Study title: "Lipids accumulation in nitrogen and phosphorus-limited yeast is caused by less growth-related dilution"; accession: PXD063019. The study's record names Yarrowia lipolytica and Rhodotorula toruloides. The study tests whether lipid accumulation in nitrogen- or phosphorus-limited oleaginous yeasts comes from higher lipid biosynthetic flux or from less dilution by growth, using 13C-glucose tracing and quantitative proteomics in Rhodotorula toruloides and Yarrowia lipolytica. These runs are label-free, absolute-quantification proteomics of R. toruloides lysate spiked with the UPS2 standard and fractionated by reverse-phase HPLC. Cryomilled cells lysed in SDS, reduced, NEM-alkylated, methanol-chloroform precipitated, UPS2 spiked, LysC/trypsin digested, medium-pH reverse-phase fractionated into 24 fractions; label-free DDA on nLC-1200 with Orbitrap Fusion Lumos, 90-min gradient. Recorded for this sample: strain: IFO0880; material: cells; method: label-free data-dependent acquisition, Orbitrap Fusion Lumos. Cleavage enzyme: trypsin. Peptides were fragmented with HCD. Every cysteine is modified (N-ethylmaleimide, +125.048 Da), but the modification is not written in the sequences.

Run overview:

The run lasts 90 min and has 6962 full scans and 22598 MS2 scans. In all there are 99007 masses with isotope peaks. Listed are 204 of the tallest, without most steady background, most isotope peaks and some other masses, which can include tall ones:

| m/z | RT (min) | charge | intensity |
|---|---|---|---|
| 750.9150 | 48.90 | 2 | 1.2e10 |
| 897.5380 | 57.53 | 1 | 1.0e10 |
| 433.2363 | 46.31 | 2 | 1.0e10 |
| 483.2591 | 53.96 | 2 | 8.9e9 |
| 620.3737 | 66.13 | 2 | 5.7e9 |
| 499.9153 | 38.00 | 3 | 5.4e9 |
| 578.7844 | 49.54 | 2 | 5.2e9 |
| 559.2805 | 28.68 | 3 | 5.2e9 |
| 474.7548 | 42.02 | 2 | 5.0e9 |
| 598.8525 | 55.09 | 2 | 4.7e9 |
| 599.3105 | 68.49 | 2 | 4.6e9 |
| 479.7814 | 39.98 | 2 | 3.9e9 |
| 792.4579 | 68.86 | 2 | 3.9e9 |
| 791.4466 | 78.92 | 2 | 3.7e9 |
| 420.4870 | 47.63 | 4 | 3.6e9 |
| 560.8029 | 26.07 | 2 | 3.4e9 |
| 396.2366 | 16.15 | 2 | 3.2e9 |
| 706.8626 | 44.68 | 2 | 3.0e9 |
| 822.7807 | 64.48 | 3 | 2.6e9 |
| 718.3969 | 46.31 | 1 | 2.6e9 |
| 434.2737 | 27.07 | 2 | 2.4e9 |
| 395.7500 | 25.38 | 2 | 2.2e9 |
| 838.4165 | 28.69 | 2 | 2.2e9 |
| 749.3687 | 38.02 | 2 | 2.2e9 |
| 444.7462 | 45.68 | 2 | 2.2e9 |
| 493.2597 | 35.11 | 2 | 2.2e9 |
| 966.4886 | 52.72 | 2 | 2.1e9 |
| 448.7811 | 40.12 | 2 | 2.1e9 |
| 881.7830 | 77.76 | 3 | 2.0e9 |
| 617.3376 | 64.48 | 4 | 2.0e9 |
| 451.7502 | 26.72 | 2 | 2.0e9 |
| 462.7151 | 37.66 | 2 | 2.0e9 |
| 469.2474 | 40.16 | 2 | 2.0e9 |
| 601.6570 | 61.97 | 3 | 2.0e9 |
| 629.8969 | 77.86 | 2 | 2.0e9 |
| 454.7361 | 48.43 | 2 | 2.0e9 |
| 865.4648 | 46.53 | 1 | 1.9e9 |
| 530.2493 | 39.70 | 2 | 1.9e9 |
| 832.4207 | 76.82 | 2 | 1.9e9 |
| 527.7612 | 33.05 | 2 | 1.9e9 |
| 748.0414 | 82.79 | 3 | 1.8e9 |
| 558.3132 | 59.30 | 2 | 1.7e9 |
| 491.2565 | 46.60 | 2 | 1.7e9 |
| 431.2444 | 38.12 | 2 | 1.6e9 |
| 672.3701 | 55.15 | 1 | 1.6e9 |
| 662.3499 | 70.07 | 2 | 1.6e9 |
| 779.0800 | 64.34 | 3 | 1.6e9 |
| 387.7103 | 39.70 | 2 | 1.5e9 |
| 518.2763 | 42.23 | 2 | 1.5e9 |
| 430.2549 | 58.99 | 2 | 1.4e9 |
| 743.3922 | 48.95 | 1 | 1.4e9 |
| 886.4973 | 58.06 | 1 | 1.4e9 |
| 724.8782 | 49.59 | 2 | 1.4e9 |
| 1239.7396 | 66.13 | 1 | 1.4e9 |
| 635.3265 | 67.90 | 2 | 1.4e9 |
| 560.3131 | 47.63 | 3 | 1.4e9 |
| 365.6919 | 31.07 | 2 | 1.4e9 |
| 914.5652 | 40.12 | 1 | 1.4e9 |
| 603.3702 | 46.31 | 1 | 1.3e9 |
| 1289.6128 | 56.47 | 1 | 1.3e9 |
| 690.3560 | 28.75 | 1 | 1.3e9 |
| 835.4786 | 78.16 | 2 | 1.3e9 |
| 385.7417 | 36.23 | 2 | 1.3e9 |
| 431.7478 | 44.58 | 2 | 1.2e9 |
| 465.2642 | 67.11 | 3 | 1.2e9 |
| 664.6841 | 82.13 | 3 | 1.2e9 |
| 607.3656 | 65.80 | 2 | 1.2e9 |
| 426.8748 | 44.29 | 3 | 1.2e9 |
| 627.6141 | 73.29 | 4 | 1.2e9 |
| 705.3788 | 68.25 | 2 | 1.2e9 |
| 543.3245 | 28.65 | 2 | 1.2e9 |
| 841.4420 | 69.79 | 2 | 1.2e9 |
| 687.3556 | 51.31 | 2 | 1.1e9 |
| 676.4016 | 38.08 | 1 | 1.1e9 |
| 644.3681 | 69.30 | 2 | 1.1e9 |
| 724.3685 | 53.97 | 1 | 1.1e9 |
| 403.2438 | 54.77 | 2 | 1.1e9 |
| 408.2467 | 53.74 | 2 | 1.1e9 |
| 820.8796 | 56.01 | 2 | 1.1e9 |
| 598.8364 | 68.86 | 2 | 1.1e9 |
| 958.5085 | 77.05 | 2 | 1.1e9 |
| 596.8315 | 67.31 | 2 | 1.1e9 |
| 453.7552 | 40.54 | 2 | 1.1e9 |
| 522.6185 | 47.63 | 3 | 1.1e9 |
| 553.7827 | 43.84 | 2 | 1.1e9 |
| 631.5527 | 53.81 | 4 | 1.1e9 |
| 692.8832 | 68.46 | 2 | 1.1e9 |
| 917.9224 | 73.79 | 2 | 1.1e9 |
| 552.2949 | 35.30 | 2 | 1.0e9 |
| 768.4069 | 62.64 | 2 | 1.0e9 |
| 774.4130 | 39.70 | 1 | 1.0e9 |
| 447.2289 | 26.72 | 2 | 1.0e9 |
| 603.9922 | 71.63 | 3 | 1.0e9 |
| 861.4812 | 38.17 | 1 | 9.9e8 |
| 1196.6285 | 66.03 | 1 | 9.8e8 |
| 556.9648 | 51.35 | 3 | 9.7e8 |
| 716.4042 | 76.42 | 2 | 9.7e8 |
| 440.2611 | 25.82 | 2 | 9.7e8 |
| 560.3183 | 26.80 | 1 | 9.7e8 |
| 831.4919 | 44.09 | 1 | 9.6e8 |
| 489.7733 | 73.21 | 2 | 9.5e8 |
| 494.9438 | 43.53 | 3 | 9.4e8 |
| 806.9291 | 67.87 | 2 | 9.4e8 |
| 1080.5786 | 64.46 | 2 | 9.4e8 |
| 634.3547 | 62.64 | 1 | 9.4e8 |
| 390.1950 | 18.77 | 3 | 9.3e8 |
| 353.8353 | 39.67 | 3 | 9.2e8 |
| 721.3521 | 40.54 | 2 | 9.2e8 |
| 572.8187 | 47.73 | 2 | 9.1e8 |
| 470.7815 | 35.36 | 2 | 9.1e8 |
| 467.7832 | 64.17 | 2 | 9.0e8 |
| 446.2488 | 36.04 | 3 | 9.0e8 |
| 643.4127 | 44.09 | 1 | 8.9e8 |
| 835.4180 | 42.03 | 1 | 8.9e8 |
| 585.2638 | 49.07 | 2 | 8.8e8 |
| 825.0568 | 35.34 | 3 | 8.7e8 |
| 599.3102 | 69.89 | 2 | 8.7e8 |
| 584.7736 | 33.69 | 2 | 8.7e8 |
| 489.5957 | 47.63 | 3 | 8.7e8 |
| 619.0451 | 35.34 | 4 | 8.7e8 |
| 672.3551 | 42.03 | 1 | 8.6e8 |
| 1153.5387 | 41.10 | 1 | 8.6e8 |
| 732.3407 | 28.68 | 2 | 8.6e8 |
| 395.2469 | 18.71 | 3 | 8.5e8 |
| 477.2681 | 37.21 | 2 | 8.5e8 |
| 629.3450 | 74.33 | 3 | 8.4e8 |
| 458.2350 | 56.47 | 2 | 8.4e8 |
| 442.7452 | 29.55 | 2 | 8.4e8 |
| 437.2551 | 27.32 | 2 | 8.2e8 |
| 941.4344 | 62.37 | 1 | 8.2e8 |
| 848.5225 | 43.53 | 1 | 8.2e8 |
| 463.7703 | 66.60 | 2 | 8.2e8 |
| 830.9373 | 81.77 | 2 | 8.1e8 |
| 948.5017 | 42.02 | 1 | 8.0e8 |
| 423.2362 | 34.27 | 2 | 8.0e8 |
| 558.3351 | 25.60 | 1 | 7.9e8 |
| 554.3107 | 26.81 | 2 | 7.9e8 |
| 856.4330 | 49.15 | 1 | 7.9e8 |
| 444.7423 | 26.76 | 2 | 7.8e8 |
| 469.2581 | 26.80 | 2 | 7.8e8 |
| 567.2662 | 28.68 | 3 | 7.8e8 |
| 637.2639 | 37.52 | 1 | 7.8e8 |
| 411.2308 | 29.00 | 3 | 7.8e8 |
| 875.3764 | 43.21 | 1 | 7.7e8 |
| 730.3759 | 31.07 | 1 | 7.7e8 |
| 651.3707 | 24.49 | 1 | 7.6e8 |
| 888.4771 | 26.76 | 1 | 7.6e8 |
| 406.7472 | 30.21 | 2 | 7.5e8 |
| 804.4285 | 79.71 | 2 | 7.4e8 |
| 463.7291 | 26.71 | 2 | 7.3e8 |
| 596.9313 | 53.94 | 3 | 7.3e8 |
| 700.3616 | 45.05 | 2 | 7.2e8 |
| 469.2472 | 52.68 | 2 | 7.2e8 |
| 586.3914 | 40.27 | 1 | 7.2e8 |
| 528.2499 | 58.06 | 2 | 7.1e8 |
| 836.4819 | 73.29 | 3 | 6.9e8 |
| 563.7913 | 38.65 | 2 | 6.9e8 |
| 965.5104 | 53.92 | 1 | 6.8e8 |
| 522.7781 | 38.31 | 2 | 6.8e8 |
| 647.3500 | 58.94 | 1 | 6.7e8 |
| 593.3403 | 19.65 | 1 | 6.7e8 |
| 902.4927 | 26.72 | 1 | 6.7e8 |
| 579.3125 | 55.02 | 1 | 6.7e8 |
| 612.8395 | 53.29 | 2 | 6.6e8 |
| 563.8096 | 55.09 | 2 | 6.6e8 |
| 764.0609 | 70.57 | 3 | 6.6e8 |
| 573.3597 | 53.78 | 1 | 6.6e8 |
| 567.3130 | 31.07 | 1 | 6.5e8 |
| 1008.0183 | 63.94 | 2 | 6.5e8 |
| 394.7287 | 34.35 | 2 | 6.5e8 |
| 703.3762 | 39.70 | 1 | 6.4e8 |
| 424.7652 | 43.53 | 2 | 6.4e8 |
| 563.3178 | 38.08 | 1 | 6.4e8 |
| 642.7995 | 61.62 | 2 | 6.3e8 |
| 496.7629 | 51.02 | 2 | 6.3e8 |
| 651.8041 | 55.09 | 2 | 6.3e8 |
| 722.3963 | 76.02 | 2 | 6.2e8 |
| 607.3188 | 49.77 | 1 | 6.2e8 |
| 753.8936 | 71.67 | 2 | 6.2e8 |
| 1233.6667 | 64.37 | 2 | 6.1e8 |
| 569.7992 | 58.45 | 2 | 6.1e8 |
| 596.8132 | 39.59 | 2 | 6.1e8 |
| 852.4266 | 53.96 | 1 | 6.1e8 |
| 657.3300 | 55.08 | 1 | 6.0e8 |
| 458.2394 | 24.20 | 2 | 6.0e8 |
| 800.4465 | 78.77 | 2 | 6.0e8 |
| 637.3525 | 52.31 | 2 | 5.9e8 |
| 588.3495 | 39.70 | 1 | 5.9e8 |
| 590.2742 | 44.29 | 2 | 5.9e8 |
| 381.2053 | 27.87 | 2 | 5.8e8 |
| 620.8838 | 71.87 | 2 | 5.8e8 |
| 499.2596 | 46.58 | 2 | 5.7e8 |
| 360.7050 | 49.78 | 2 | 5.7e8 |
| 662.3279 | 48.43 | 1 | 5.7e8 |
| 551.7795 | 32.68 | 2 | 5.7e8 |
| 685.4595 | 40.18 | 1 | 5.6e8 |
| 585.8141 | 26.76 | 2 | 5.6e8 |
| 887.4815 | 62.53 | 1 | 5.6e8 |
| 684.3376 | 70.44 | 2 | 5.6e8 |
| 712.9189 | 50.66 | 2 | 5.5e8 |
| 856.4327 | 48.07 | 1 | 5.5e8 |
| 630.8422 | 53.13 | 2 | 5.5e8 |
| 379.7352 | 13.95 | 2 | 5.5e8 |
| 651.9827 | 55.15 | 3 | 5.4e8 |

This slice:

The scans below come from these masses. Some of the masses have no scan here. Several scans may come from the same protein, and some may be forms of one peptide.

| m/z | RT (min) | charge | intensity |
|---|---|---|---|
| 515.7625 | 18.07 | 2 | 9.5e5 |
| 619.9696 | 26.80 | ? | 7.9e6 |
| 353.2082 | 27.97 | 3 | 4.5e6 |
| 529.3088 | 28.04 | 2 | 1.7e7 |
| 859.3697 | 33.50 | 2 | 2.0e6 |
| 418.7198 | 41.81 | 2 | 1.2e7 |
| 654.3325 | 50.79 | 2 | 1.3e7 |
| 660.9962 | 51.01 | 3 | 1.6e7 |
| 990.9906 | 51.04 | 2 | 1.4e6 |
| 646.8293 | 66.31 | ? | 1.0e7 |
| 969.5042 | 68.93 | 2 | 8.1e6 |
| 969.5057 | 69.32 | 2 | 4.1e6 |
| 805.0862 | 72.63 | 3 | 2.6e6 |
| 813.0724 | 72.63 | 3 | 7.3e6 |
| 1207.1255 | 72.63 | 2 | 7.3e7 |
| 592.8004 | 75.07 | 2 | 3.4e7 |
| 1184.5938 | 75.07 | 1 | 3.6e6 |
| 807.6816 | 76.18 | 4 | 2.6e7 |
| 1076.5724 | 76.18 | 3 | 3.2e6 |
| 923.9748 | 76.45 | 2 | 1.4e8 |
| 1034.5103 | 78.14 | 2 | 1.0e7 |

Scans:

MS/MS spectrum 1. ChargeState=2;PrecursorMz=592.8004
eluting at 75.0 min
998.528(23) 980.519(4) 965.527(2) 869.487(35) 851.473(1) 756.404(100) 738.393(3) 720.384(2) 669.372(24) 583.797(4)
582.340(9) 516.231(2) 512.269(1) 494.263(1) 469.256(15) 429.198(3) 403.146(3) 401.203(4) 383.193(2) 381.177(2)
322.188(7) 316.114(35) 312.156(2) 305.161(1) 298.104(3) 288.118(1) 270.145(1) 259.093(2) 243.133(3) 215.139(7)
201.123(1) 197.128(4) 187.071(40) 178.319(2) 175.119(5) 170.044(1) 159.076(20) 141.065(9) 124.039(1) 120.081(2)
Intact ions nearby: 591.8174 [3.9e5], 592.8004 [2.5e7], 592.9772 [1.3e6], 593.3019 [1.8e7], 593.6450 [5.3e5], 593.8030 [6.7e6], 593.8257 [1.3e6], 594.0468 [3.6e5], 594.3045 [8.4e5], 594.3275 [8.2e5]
Possible identities:
* GEEISSLFFR, probability 0.99
Source protein: General negative regulator of transcription subunit 1 (AAT19DRAFT_13623, A0A2T0AC32)
Ions assigned: [(175.119, "y1"), (322.188, "y2"), (469.256, "y3"), (582.340, "y4"), (669.372, "y5"), (756.404, "y6"), (869.487, "y7"), (998.528, "y8"), (187.071, "b2"), (316.114, "b3"), (429.198, "b4"), (516.231, "b5"), (305.161, "y2-NH3"), (738.393, "y6-H2O"), (851.473, "y7-H2O"), (980.519, "y8-H2O"), (298.104, "b3-H2O"), (159.076, "a2"), (288.118, "a3"), (401.203, "a4"), (583.797, "parent-H2O²⁺"), (201.123, "int(IS)"), (215.139, "int(EI-CO)"), (243.133, "int(EI)"), (259.093, "int(EE)"), (120.081, "immonium F")]

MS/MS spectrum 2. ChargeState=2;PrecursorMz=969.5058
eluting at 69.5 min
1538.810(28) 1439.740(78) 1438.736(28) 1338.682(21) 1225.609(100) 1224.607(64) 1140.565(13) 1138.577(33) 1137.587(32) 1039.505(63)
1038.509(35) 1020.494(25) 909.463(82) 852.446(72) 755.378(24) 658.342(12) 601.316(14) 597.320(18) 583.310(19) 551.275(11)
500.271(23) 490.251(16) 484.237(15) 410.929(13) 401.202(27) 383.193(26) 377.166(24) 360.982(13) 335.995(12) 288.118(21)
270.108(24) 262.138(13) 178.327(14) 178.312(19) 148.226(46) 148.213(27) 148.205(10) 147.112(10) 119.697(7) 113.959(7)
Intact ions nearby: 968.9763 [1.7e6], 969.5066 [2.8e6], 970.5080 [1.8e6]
Possible identities:
* GETIVTLSVEGPPPAIDDK, probability 0.99
Source protein: Sm protein B (AAT19DRAFT_9599, A0A2T0A2P0)
Ions assigned: [(147.112, "y1"), (262.138, "y2"), (377.166, "y3"), (490.251, "y4"), (658.342, "y6"), (852.446, "y8"), (909.463, "y9"), (1038.509, "y10"), (1137.587, "y11"), (1224.607, "y12"), (1438.736, "y14"), (288.118, "b3"), (401.202, "b4"), (500.271, "b5"), (601.316, "b6"), (1020.494, "y10-H2O"), (270.108, "b3-H2O"), (383.193, "b4-H2O"), (583.310, "b6-H2O")]

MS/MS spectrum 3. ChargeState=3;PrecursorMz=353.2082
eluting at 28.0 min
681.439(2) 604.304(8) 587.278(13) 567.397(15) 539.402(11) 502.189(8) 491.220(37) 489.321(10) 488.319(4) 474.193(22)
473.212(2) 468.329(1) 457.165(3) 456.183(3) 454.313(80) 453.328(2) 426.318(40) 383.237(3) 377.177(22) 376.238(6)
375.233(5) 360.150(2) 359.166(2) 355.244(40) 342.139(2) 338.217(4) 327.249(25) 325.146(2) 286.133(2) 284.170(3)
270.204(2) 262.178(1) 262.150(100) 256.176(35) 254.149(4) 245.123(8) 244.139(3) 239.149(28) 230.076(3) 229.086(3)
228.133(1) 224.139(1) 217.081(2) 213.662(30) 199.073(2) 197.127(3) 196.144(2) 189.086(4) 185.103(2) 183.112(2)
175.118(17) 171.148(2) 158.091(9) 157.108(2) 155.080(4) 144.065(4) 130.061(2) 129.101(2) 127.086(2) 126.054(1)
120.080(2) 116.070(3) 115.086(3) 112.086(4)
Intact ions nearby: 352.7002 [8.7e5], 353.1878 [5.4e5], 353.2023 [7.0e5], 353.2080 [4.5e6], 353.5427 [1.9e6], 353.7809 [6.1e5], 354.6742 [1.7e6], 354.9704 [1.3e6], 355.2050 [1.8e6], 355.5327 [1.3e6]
Possible identities:
* VRVVLNDSR, probability 0.99
Source protein: Sm protein B (AAT19DRAFT_9599, A0A2T0A2P0)
Ions assigned: [(175.118, "y1"), (262.150, "y2"), (377.177, "y3"), (491.220, "y4"), (604.304, "y5"), (256.176, "b2"), (355.244, "b3"), (454.313, "b4"), (567.397, "b5"), (681.439, "b6"), (157.108, "y1-H2O"), (158.091, "y1-NH3"), (244.139, "y2-H2O"), (245.123, "y2-NH3"), (359.166, "y3-H2O"), (360.150, "y3-NH3"), (473.212, "y4-H2O"), (474.193, "y4-NH3"), (587.278, "y5-NH3"), (239.149, "b2-NH3"), (120.080, "b2-NH3²⁺"), (338.217, "b3-NH3"), (327.249, "a3"), (426.318, "a4"), (539.402, "a5"), (228.133, "int(LN)"), (230.076, "int(ND)"), (468.329, "int(RVVL)"), (112.086, "immonium R-NH3")]

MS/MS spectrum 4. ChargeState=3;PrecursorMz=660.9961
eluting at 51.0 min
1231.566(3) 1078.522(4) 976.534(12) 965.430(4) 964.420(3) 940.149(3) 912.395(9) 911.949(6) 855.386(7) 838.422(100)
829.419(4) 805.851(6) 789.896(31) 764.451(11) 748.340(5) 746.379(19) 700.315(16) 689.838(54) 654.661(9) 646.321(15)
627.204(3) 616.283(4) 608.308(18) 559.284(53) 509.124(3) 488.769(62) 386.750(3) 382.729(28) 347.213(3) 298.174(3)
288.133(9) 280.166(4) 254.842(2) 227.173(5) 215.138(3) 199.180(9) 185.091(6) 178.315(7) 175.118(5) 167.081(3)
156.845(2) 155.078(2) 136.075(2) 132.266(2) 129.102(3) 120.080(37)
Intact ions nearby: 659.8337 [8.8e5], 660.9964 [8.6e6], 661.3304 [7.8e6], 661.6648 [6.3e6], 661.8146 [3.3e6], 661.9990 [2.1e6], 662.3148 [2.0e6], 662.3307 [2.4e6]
Possible identities:
* ASFPSISAEDPDAPAPPRR, probability 0.99
Source protein: BAG domain-containing protein (AAT19DRAFT_13298, A0A2T0AE40)
Ions assigned: [(175.118, "y1"), (347.213, "y6²⁺"), (764.451, "y7"), (382.729, "y7²⁺"), (976.534, "y9"), (488.769, "y9²⁺"), (646.321, "y12²⁺"), (689.838, "y13²⁺"), (746.379, "y14²⁺"), (789.896, "y15²⁺"), (838.422, "y16²⁺"), (559.284, "y16³⁺"), (911.949, "y17²⁺"), (608.308, "y17³⁺"), (829.419, "y16-H2O²⁺"), (288.133, "b3-H2O"), (167.081, "int(PS-H2O)"), (185.091, "int(PS)"), (280.166, "int(PSI-H2O)"), (298.174, "int(PSI)"), (120.080, "immonium F")]

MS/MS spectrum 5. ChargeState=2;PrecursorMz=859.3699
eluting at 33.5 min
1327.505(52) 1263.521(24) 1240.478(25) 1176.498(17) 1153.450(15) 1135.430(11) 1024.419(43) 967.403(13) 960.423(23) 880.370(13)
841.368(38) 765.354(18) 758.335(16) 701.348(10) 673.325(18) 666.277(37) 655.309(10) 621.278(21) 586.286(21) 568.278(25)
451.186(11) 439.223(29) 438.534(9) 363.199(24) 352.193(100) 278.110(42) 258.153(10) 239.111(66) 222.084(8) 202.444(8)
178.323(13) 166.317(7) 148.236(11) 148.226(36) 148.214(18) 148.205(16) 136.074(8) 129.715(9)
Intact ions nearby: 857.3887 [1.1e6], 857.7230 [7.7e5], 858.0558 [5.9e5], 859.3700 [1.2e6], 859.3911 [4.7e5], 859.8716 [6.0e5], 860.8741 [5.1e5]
Possible identities:
* YGGLSSEGSDVGSAEM[Oxidation]R, probability 0.90
Source protein: General negative regulator of transcription subunit 1 (AAT19DRAFT_13623, A0A2T0AC32)
Ions assigned: [(451.186, "y3"), (666.277, "y6"), (880.370, "y8"), (967.403, "y9"), (1024.419, "y10"), (278.110, "b3"), (258.153, "y2-CH4SO"), (701.348, "y7-CH4SO"), (960.423, "y10-CH4SO"), (1176.498, "y12-CH4SO"), (1263.521, "y13-CH4SO"), (136.074, "immonium Y")]

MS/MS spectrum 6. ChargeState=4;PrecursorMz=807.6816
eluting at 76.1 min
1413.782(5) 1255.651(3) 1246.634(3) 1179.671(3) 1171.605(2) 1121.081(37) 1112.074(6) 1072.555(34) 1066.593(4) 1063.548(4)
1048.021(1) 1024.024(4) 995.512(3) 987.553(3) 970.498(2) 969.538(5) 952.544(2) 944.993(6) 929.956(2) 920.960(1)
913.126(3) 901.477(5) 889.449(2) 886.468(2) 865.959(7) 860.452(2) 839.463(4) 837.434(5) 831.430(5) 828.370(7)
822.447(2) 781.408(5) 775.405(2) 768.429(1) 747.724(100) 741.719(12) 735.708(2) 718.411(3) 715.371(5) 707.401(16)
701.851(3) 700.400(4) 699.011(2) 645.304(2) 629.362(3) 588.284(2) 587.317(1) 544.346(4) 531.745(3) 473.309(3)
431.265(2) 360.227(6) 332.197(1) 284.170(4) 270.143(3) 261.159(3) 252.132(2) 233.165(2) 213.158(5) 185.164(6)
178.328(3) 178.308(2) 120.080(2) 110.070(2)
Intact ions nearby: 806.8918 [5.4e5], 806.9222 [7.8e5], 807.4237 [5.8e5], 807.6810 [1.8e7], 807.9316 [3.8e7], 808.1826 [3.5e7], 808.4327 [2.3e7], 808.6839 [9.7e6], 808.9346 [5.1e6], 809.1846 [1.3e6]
Possible identities:
* LVFLASSPATPPGTSASTEPHLNLANLASVHK, probability 0.99
Source protein: General negative regulator of transcription subunit 1 (AAT19DRAFT_13623, A0A2T0AC32)
Ions assigned: [(284.170, "y2"), (768.429, "y7"), (839.463, "y8"), (952.544, "y9"), (1066.593, "y10"), (1179.671, "y11"), (1413.782, "y13"), (707.401, "y13²⁺"), (822.447, "y15²⁺"), (865.959, "y16²⁺"), (901.477, "y17²⁺"), (944.993, "y18²⁺"), (995.512, "y19²⁺"), (1024.024, "y20²⁺"), (1072.555, "y21²⁺"), (715.371, "y21³⁺"), (1121.081, "y22²⁺"), (747.724, "y22³⁺"), (1171.605, "y23²⁺"), (781.408, "y23³⁺"), (1255.651, "y25²⁺"), (837.434, "y25³⁺"), (213.158, "b2"), (360.227, "b3"), (473.309, "b4"), (544.346, "b5"), (718.411, "b7"), (987.553, "b10"), (1063.548, "y21-H2O²⁺"), (1112.074, "y22-H2O²⁺"), (1246.634, "y25-H2O²⁺"), (700.400, "b7-H2O"), (969.538, "b10-H2O"), (185.164, "a2"), (233.165, "int(FL-CO)"), (252.132, "int(PPG)"), (261.159, "int(FL)"), (270.143, "int(PAT)"), (332.197, "int(FLA)"), (431.265, "int(VFLA)"), (110.070, "immonium H"), (120.080, "immonium F")]

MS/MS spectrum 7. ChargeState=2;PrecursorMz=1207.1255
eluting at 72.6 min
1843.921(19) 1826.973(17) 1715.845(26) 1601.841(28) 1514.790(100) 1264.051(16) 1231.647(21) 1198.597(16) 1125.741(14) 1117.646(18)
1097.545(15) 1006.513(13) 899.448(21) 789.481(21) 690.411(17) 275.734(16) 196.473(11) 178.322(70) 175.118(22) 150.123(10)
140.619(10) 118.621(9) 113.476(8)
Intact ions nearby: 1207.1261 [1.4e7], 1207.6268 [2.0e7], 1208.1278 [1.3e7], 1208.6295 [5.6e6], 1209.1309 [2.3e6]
Possible identities:
* ALAQSVQNSPWNAQEVTTTLVR, probability 0.90
Source protein: General negative regulator of transcription subunit 1 (AAT19DRAFT_13623, A0A2T0AC32)
Ions assigned: [(175.118, "y1"), (690.411, "y6"), (789.481, "y7"), (1231.647, "y11"), (1514.790, "y13"), (1601.841, "y14"), (1715.845, "y15"), (1843.921, "y16"), (899.448, "b9"), (1006.513, "y18-H2O²⁺"), (1198.597, "parent-NH3²⁺")]

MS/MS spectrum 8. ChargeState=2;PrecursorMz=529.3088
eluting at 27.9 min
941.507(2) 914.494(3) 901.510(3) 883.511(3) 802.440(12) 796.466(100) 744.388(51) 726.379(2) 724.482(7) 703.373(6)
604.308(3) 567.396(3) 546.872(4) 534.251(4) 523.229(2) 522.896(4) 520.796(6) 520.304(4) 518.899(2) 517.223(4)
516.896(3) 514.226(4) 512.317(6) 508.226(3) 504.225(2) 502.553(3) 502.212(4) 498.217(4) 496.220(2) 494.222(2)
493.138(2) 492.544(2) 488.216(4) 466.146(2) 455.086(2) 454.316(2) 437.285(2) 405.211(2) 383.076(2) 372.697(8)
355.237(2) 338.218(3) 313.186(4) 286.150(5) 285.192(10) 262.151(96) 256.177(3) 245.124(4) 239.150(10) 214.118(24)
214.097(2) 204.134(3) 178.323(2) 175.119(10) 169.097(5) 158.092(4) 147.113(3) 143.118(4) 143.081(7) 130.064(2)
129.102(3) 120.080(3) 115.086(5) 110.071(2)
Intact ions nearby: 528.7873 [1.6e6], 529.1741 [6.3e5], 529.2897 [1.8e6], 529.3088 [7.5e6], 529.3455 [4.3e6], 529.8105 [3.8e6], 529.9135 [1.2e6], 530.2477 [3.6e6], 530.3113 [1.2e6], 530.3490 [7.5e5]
The same neutral mass as scan 3, at another charge and at about the same time. The peaks in common include scan 3's b2, b4, b5, y1, y2 and y5.
Possible identities:
* VRVVLNDSR, probability 0.99
Source protein: Sm protein B (AAT19DRAFT_9599, A0A2T0A2P0)
Ions assigned: [(175.119, "y1"), (262.151, "y2"), (604.308, "y5"), (703.373, "y6"), (802.440, "y7"), (256.177, "b2"), (454.316, "b4"), (567.396, "b5"), (796.466, "b7"), (158.092, "y1-NH3"), (245.124, "y2-NH3"), (941.507, "y8-NH3"), (239.150, "b2-NH3"), (338.218, "b3-NH3"), (437.285, "b4-NH3"), (520.304, "parent-H2O²⁺"), (520.796, "parent-NH3²⁺")]
Probable second peptide in the scan: AAAVPIENGSK, 2+, precursor 528.79. Ions: b2 143.081, y1 147.113, b3 214.118, b4 313.186, y4 405.211, y5 534.251, y7 744.388, y9 914.494

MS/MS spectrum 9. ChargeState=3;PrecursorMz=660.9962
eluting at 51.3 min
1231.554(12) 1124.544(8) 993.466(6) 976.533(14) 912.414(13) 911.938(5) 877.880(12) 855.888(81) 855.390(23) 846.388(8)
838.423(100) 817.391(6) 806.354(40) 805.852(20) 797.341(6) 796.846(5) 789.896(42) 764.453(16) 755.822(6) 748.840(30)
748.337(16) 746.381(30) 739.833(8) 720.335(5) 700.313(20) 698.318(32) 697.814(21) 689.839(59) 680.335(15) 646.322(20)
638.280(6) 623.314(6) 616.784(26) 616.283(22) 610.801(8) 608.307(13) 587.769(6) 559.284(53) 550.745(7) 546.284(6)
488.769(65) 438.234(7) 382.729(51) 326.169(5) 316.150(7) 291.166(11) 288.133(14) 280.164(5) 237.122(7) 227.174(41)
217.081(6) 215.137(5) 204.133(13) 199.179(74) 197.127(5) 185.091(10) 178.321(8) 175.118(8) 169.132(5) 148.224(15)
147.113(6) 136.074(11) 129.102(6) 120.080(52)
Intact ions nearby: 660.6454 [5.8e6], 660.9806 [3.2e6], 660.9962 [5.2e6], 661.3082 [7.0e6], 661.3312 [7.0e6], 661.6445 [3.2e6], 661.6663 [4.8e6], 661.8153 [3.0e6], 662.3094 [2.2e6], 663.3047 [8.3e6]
Same precursor as scan 4 and at about the same time. Shared peaks include that scan's y9²⁺, y12²⁺, y13²⁺, y14²⁺, y15²⁺, y16²⁺, y16³⁺ and y17³⁺.
Possible identities:
* ASFPSISAEDPDAPAPPRR, probability 0.99
Source protein: BAG domain-containing protein (AAT19DRAFT_13298, A0A2T0AE40)
Ions assigned: [(175.118, "y1"), (764.453, "y7"), (382.729, "y7²⁺"), (976.533, "y9"), (488.769, "y9²⁺"), (546.284, "y10²⁺"), (610.801, "y11²⁺"), (646.322, "y12²⁺"), (689.839, "y13²⁺"), (746.381, "y14²⁺"), (789.896, "y15²⁺"), (838.423, "y16²⁺"), (559.284, "y16³⁺"), (608.307, "y17³⁺"), (288.133, "b3-H2O"), (120.080, "immonium F")]

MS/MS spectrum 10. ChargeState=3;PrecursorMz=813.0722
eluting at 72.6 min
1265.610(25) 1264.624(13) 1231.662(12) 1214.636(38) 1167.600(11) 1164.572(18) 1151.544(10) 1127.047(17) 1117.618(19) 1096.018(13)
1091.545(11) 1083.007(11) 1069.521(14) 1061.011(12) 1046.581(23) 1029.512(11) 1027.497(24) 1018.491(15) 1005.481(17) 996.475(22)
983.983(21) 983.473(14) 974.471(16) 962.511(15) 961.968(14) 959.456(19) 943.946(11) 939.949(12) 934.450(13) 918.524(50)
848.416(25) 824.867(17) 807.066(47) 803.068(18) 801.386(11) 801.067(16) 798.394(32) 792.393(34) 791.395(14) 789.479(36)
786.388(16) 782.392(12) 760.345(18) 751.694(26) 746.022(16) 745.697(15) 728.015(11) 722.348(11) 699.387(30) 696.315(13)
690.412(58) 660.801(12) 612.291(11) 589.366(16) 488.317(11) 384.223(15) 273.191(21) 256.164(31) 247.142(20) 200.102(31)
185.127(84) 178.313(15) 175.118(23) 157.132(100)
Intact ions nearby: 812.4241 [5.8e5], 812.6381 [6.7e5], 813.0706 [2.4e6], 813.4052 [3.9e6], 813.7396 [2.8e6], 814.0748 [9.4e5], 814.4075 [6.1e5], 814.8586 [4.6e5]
Possible identities: no peptide assigned

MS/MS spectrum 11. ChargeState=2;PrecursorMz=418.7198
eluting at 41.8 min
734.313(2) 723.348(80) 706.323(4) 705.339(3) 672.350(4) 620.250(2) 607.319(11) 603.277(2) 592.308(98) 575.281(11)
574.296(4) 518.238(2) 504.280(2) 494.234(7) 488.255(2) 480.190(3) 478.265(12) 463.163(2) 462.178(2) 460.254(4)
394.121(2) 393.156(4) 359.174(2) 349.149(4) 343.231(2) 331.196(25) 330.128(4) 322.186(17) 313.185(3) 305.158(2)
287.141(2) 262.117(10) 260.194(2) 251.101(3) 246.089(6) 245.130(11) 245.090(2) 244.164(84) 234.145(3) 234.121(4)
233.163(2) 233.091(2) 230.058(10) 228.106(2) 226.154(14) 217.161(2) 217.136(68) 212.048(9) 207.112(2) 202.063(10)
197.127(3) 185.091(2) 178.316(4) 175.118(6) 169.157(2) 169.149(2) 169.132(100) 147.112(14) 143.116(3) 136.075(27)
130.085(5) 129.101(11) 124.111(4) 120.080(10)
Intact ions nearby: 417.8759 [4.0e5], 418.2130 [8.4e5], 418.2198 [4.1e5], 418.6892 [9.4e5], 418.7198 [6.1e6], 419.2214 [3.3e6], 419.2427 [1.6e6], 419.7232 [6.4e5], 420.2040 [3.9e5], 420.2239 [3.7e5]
Possible identities:
* LMNFSPK, probability 0.99
Source protein: General negative regulator of transcription subunit 1 (AAT19DRAFT_13623, A0A2T0AC32)
Ions assigned: [(147.112, "y1"), (244.164, "y2"), (331.196, "y3"), (478.265, "y4"), (592.308, "y5"), (723.348, "y6"), (245.130, "b2"), (359.174, "b3"), (129.101, "y1-H2O"), (130.085, "y1-NH3"), (226.154, "y2-H2O"), (313.185, "y3-H2O"), (460.254, "y4-H2O"), (574.296, "y5-H2O"), (575.281, "y5-NH3"), (705.339, "y6-H2O"), (706.323, "y6-NH3"), (217.136, "a2"), (185.091, "int(SP)"), (234.121, "int(NF-CO)"), (246.089, "int(MN)"), (262.117, "int(NF)"), (349.149, "int(NFS)"), (393.156, "int(MNF)"), (480.190, "int(MNFS)"), (120.080, "immonium F")]

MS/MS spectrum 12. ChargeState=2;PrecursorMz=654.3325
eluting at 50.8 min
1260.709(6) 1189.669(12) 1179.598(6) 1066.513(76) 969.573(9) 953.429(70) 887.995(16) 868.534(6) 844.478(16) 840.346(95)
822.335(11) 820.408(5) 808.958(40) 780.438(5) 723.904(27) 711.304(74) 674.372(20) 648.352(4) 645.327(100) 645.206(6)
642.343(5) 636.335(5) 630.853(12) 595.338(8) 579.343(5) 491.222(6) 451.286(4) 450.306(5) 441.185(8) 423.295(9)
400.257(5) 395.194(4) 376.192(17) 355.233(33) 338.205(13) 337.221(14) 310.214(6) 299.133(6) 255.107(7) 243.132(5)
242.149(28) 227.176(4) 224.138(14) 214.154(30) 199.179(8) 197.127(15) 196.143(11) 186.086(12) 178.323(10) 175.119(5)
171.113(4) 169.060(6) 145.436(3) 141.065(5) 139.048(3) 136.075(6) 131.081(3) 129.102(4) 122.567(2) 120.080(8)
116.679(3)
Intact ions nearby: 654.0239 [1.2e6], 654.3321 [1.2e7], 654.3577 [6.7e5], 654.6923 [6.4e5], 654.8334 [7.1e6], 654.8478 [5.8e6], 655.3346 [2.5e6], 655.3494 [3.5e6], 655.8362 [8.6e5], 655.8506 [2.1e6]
Possible identities:
* QLLIEGYDSNR, probability 0.99
Source protein: General negative regulator of transcription subunit 1 (AAT19DRAFT_13623, A0A2T0AC32)
Ions assigned: [(175.119, "y1"), (376.192, "y3"), (491.222, "y4"), (711.304, "y6"), (840.346, "y7"), (953.429, "y8"), (1066.513, "y9"), (1179.598, "y10"), (242.149, "b2"), (355.233, "b3"), (822.335, "y7-H2O"), (224.138, "b2-H2O"), (337.221, "b3-H2O"), (338.205, "b3-NH3"), (450.306, "b4-H2O"), (451.286, "b4-NH3"), (579.343, "b5-H2O"), (214.154, "a2"), (645.327, "parent-H2O²⁺"), (199.179, "int(LL-CO)"), (227.176, "int(LL)"), (243.132, "int(IE)"), (136.075, "immonium Y")]
Probable second peptide in the scan: ANSAGIVSAGYTQALRPGVK, 3+, precursor 654.02. Ions: b2 186.086, y4 400.257, y8 868.534, y11 1189.669, y12 1260.709

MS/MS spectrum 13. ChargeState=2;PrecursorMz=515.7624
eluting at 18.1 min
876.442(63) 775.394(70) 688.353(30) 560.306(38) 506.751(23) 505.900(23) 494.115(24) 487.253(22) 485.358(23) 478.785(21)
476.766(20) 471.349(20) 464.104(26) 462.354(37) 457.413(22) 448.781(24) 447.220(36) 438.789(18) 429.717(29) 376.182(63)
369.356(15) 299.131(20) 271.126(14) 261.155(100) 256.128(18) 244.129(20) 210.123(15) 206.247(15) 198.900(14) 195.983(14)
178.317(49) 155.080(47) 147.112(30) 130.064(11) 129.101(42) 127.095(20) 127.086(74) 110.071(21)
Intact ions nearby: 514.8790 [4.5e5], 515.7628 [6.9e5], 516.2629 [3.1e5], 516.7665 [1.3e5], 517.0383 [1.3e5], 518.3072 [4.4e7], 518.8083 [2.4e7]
Possible identities: unknown

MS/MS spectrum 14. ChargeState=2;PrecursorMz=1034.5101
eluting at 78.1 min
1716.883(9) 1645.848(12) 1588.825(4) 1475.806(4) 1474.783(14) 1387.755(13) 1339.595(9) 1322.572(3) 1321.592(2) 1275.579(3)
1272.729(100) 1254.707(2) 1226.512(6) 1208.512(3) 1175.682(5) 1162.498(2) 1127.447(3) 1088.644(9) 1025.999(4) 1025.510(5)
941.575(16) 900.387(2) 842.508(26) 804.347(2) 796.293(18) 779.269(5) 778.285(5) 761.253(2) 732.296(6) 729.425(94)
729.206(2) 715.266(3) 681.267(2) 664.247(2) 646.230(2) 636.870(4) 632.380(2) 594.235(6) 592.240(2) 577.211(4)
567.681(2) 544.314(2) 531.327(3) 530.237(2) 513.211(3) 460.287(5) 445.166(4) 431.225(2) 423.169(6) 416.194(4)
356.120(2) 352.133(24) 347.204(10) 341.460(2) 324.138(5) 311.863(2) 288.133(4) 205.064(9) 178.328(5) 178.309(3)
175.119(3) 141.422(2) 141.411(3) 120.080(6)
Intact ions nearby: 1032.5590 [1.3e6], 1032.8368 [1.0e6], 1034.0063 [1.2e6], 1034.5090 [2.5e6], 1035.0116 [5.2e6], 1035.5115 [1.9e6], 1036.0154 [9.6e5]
Possible identities:
* M[Oxidation]GFAGNSDPSFVIPTAIATR, probability 0.99
Source protein: Actin binding protein (AAT19DRAFT_15764, A0A2T0A4S3)
Ions assigned: [(175.119, "y1"), (347.204, "y3"), (460.287, "y4"), (531.327, "y5"), (729.425, "y7"), (842.508, "y8"), (941.575, "y9"), (1088.644, "y10"), (1175.682, "y11"), (1272.729, "y12"), (636.870, "y12²⁺"), (1387.755, "y13"), (1474.783, "y14"), (1588.825, "y15"), (1645.848, "y16"), (1716.883, "y17"), (205.064, "b2"), (352.133, "b3"), (423.169, "b4"), (594.235, "b6"), (681.267, "b7"), (796.293, "b8"), (1127.447, "b11"), (1226.512, "b12"), (1339.595, "b13"), (1254.707, "y12-H2O"), (288.133, "b3-CH4SO"), (416.194, "b5-CH4SO"), (530.237, "b6-CH4SO"), (577.211, "b6-NH3"), (732.296, "b8-CH4SO"), (778.285, "b8-H2O"), (779.269, "b8-NH3"), (1208.512, "b12-H2O"), (1321.592, "b13-H2O"), (1322.572, "b13-NH3"), (324.138, "a3"), (1025.510, "parent-H2O²⁺"), (1025.999, "parent-NH3²⁺"), (544.314, "int(PSFVI)"), (120.080, "immonium F")]

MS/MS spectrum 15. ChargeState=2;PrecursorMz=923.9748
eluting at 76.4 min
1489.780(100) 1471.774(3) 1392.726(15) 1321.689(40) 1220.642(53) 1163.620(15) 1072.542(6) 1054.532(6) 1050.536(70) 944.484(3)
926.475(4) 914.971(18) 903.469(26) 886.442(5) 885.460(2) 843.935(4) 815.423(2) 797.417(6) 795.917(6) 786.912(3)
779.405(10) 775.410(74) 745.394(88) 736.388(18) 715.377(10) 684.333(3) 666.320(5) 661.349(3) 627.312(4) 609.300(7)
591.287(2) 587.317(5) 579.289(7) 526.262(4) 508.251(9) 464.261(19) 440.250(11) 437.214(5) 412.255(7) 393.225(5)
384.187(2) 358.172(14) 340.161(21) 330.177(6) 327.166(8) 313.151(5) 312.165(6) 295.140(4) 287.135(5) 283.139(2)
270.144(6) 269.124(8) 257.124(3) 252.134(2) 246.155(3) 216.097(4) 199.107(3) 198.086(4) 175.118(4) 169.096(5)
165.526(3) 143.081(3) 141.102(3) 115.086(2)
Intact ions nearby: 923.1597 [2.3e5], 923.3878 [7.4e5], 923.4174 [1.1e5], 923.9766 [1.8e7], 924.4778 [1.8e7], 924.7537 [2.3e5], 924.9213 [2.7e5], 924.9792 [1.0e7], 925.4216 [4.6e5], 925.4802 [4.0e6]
Possible identities:
* AAGGTPATGIFQPVDAFAR, probability 0.99
Source protein: General negative regulator of transcription subunit 1 (AAT19DRAFT_13623, A0A2T0AC32)
Ions assigned: [(175.118, "y1"), (246.155, "y2"), (393.225, "y3"), (464.261, "y4"), (579.289, "y5"), (775.410, "y7"), (903.469, "y8"), (1050.536, "y9"), (1163.620, "y10"), (1220.642, "y11"), (1321.689, "y12"), (661.349, "y12²⁺"), (1392.726, "y13"), (1489.780, "y14"), (745.394, "y14²⁺"), (795.917, "y15²⁺"), (143.081, "b2"), (257.124, "b4"), (358.172, "b5"), (526.262, "b7"), (627.312, "b8"), (684.333, "b9"), (797.417, "b10"), (944.484, "b11"), (1072.542, "b12"), (885.460, "y8-H2O"), (886.442, "y8-NH3"), (1471.774, "y14-H2O"), (736.388, "y14-H2O²⁺"), (786.912, "y15-H2O²⁺"), (815.423, "y16-H2O²⁺"), (843.935, "y17-H2O²⁺"), (340.161, "b5-H2O"), (437.214, "b6-H2O"), (508.251, "b7-H2O"), (609.300, "b8-H2O"), (666.320, "b9-H2O"), (779.405, "b10-H2O"), (926.475, "b11-H2O"), (1054.532, "b12-H2O"), (115.086, "a2"), (330.177, "a5"), (914.971, "parent-H2O²⁺"), (141.102, "int(PA-CO)"), (169.096, "int(PA)"), (198.086, "int(GGT-H2O)"), (199.107, "int(TP)"), (216.097, "int(GGT)"), (252.134, "int(TPA-H2O)"), (270.144, "int(TPA)"), (287.135, "int(AGGT)"), (313.151, "int(GGTP)"), (327.166, "int(GTPA)"), (440.250, "int(PATGI)"), (587.317, "int(PATGIF)")]

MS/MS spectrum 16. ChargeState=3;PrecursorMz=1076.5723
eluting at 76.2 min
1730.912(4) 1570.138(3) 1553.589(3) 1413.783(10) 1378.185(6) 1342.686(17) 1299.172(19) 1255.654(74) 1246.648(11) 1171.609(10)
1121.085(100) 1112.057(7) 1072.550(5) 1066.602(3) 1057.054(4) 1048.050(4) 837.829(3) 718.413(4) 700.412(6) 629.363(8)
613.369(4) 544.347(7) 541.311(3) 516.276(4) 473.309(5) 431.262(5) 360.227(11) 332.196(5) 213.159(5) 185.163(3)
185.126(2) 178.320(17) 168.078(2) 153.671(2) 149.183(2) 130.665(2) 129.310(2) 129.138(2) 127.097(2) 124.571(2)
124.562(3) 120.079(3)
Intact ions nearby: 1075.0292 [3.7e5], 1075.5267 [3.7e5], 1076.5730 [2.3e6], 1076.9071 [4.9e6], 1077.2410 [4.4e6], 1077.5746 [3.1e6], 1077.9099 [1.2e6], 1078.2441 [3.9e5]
Same neutral mass as scan 6, at another charge and at about the same time. Recurring here: that scan's b5, b7, y10, y13, y21²⁺, y22²⁺, y23²⁺ and y25²⁺.
Possible identities:
* LVFLASSPATPPGTSASTEPHLNLANLASVHK, probability 0.90
Source protein: General negative regulator of transcription subunit 1 (AAT19DRAFT_13623, A0A2T0AC32)
Ions assigned: [(541.311, "y5"), (1066.602, "y10"), (1413.783, "y13"), (1730.912, "y16"), (1072.550, "y21²⁺"), (1121.085, "y22²⁺"), (1171.609, "y23²⁺"), (1255.654, "y25²⁺"), (1299.172, "y26²⁺"), (1342.686, "y27²⁺"), (1378.185, "y28²⁺"), (213.159, "b2"), (360.227, "b3"), (473.309, "b4"), (544.347, "b5"), (718.413, "b7"), (1112.057, "y22-H2O²⁺"), (1246.648, "y25-H2O²⁺"), (613.369, "b6-H2O"), (700.412, "b7-H2O"), (185.163, "a2"), (332.196, "int(FLA)"), (431.262, "int(VFLA)"), (120.079, "immonium F")]

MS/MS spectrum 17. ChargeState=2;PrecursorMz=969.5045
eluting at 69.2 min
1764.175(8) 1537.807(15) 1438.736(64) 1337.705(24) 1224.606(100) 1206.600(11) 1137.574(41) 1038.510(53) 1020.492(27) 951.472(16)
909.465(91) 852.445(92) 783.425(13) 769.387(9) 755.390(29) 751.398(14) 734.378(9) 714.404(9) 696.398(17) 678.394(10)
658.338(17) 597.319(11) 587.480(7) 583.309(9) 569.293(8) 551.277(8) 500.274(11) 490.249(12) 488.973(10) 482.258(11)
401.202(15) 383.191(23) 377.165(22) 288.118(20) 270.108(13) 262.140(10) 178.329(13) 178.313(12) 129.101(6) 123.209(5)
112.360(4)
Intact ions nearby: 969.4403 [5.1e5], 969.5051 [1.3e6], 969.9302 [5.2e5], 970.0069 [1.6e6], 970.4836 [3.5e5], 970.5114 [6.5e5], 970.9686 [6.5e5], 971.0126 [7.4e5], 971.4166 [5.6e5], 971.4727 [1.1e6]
Same precursor as scan 2 and at about the same time. Shared peaks include scan 2's y4, y6, y8, y9, y10, y11, y12 and y14.
Possible identities:
* GETIVTLSVEGPPPAIDDK, probability 0.99
Source protein: Sm protein B (AAT19DRAFT_9599, A0A2T0A2P0)
Ions assigned: [(262.140, "y2"), (377.165, "y3"), (490.249, "y4"), (658.338, "y6"), (755.390, "y7"), (852.445, "y8"), (909.465, "y9"), (1038.510, "y10"), (1137.574, "y11"), (569.293, "y11²⁺"), (1224.606, "y12"), (1438.736, "y14"), (1537.807, "y15"), (288.118, "b3"), (401.202, "b4"), (500.274, "b5"), (714.404, "b7"), (129.101, "y1-H2O"), (1020.492, "y10-H2O"), (1206.600, "y12-H2O"), (270.108, "b3-H2O"), (383.191, "b4-H2O"), (482.258, "b5-H2O"), (583.309, "b6-H2O"), (783.425, "b8-H2O")]

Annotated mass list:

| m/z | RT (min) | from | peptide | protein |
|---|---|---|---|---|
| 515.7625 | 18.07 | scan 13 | unknown | - |
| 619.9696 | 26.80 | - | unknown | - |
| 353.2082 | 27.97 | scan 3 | VRVVLNDSR | Sm protein B (A0A2T0A2P0) |
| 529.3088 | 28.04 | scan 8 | VRVVLNDSR | Sm protein B (A0A2T0A2P0) |
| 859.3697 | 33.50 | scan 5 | YGGLSSEGSDVGSAEM[Oxidation]R | General negative regulator of transcription subunit 1 (A0A2T0AC32) |
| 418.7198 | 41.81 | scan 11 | LMNFSPK | General negative regulator of transcription subunit 1 (A0A2T0AC32) |
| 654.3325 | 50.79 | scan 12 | QLLIEGYDSNR | General negative regulator of transcription subunit 1 (A0A2T0AC32) |
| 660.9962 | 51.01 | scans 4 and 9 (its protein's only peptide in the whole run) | ASFPSISAEDPDAPAPPRR | BAG domain-containing protein (A0A2T0AE40) (rests on one peptide) |
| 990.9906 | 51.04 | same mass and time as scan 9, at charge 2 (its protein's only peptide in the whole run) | ASFPSISAEDPDAPAPPRR | BAG domain-containing protein (A0A2T0AE40) (rests on one peptide) |
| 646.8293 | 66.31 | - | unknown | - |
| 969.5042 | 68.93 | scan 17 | GETIVTLSVEGPPPAIDDK | Sm protein B (A0A2T0A2P0) |
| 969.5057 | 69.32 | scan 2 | GETIVTLSVEGPPPAIDDK | Sm protein B (A0A2T0A2P0) |
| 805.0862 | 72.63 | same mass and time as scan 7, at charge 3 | ALAQSVQNSPWNAQEVTTTLVR | General negative regulator of transcription subunit 1 (A0A2T0AC32) |
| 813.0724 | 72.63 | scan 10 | unknown | - |
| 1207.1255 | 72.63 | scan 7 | ALAQSVQNSPWNAQEVTTTLVR | General negative regulator of transcription subunit 1 (A0A2T0AC32) |
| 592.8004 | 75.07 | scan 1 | GEEISSLFFR | General negative regulator of transcription subunit 1 (A0A2T0AC32) |
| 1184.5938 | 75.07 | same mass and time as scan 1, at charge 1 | GEEISSLFFR | General negative regulator of transcription subunit 1 (A0A2T0AC32) |
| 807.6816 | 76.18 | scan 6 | LVFLASSPATPPGTSASTEPHLNLANLASVHK | General negative regulator of transcription subunit 1 (A0A2T0AC32) |
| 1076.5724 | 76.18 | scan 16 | LVFLASSPATPPGTSASTEPHLNLANLASVHK | General negative regulator of transcription subunit 1 (A0A2T0AC32) |
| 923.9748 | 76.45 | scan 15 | AAGGTPATGIFQPVDAFAR | General negative regulator of transcription subunit 1 (A0A2T0AC32) |
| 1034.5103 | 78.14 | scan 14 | M[Oxidation]GFAGNSDPSFVIPTAIATR | Actin binding protein (A0A2T0A4S3) |

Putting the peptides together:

- Scans 1, 5, 6, 7, 11, 12, 15 and 16: 7 peptides of General negative regulator of transcription subunit 1 (AAT19DRAFT_13623, A0A2T0AC32). These scans cover residues 26-42, 164-195, 211-232, 452-458, 798-808, 1512-1521 and 1536-1554 of its 2001 residues.
- Scans 2, 3, 8 and 17: 2 peptides of Sm protein B (AAT19DRAFT_9599, A0A2T0A2P0). These scans cover residues 40-48 and 104-122 of its 188 residues.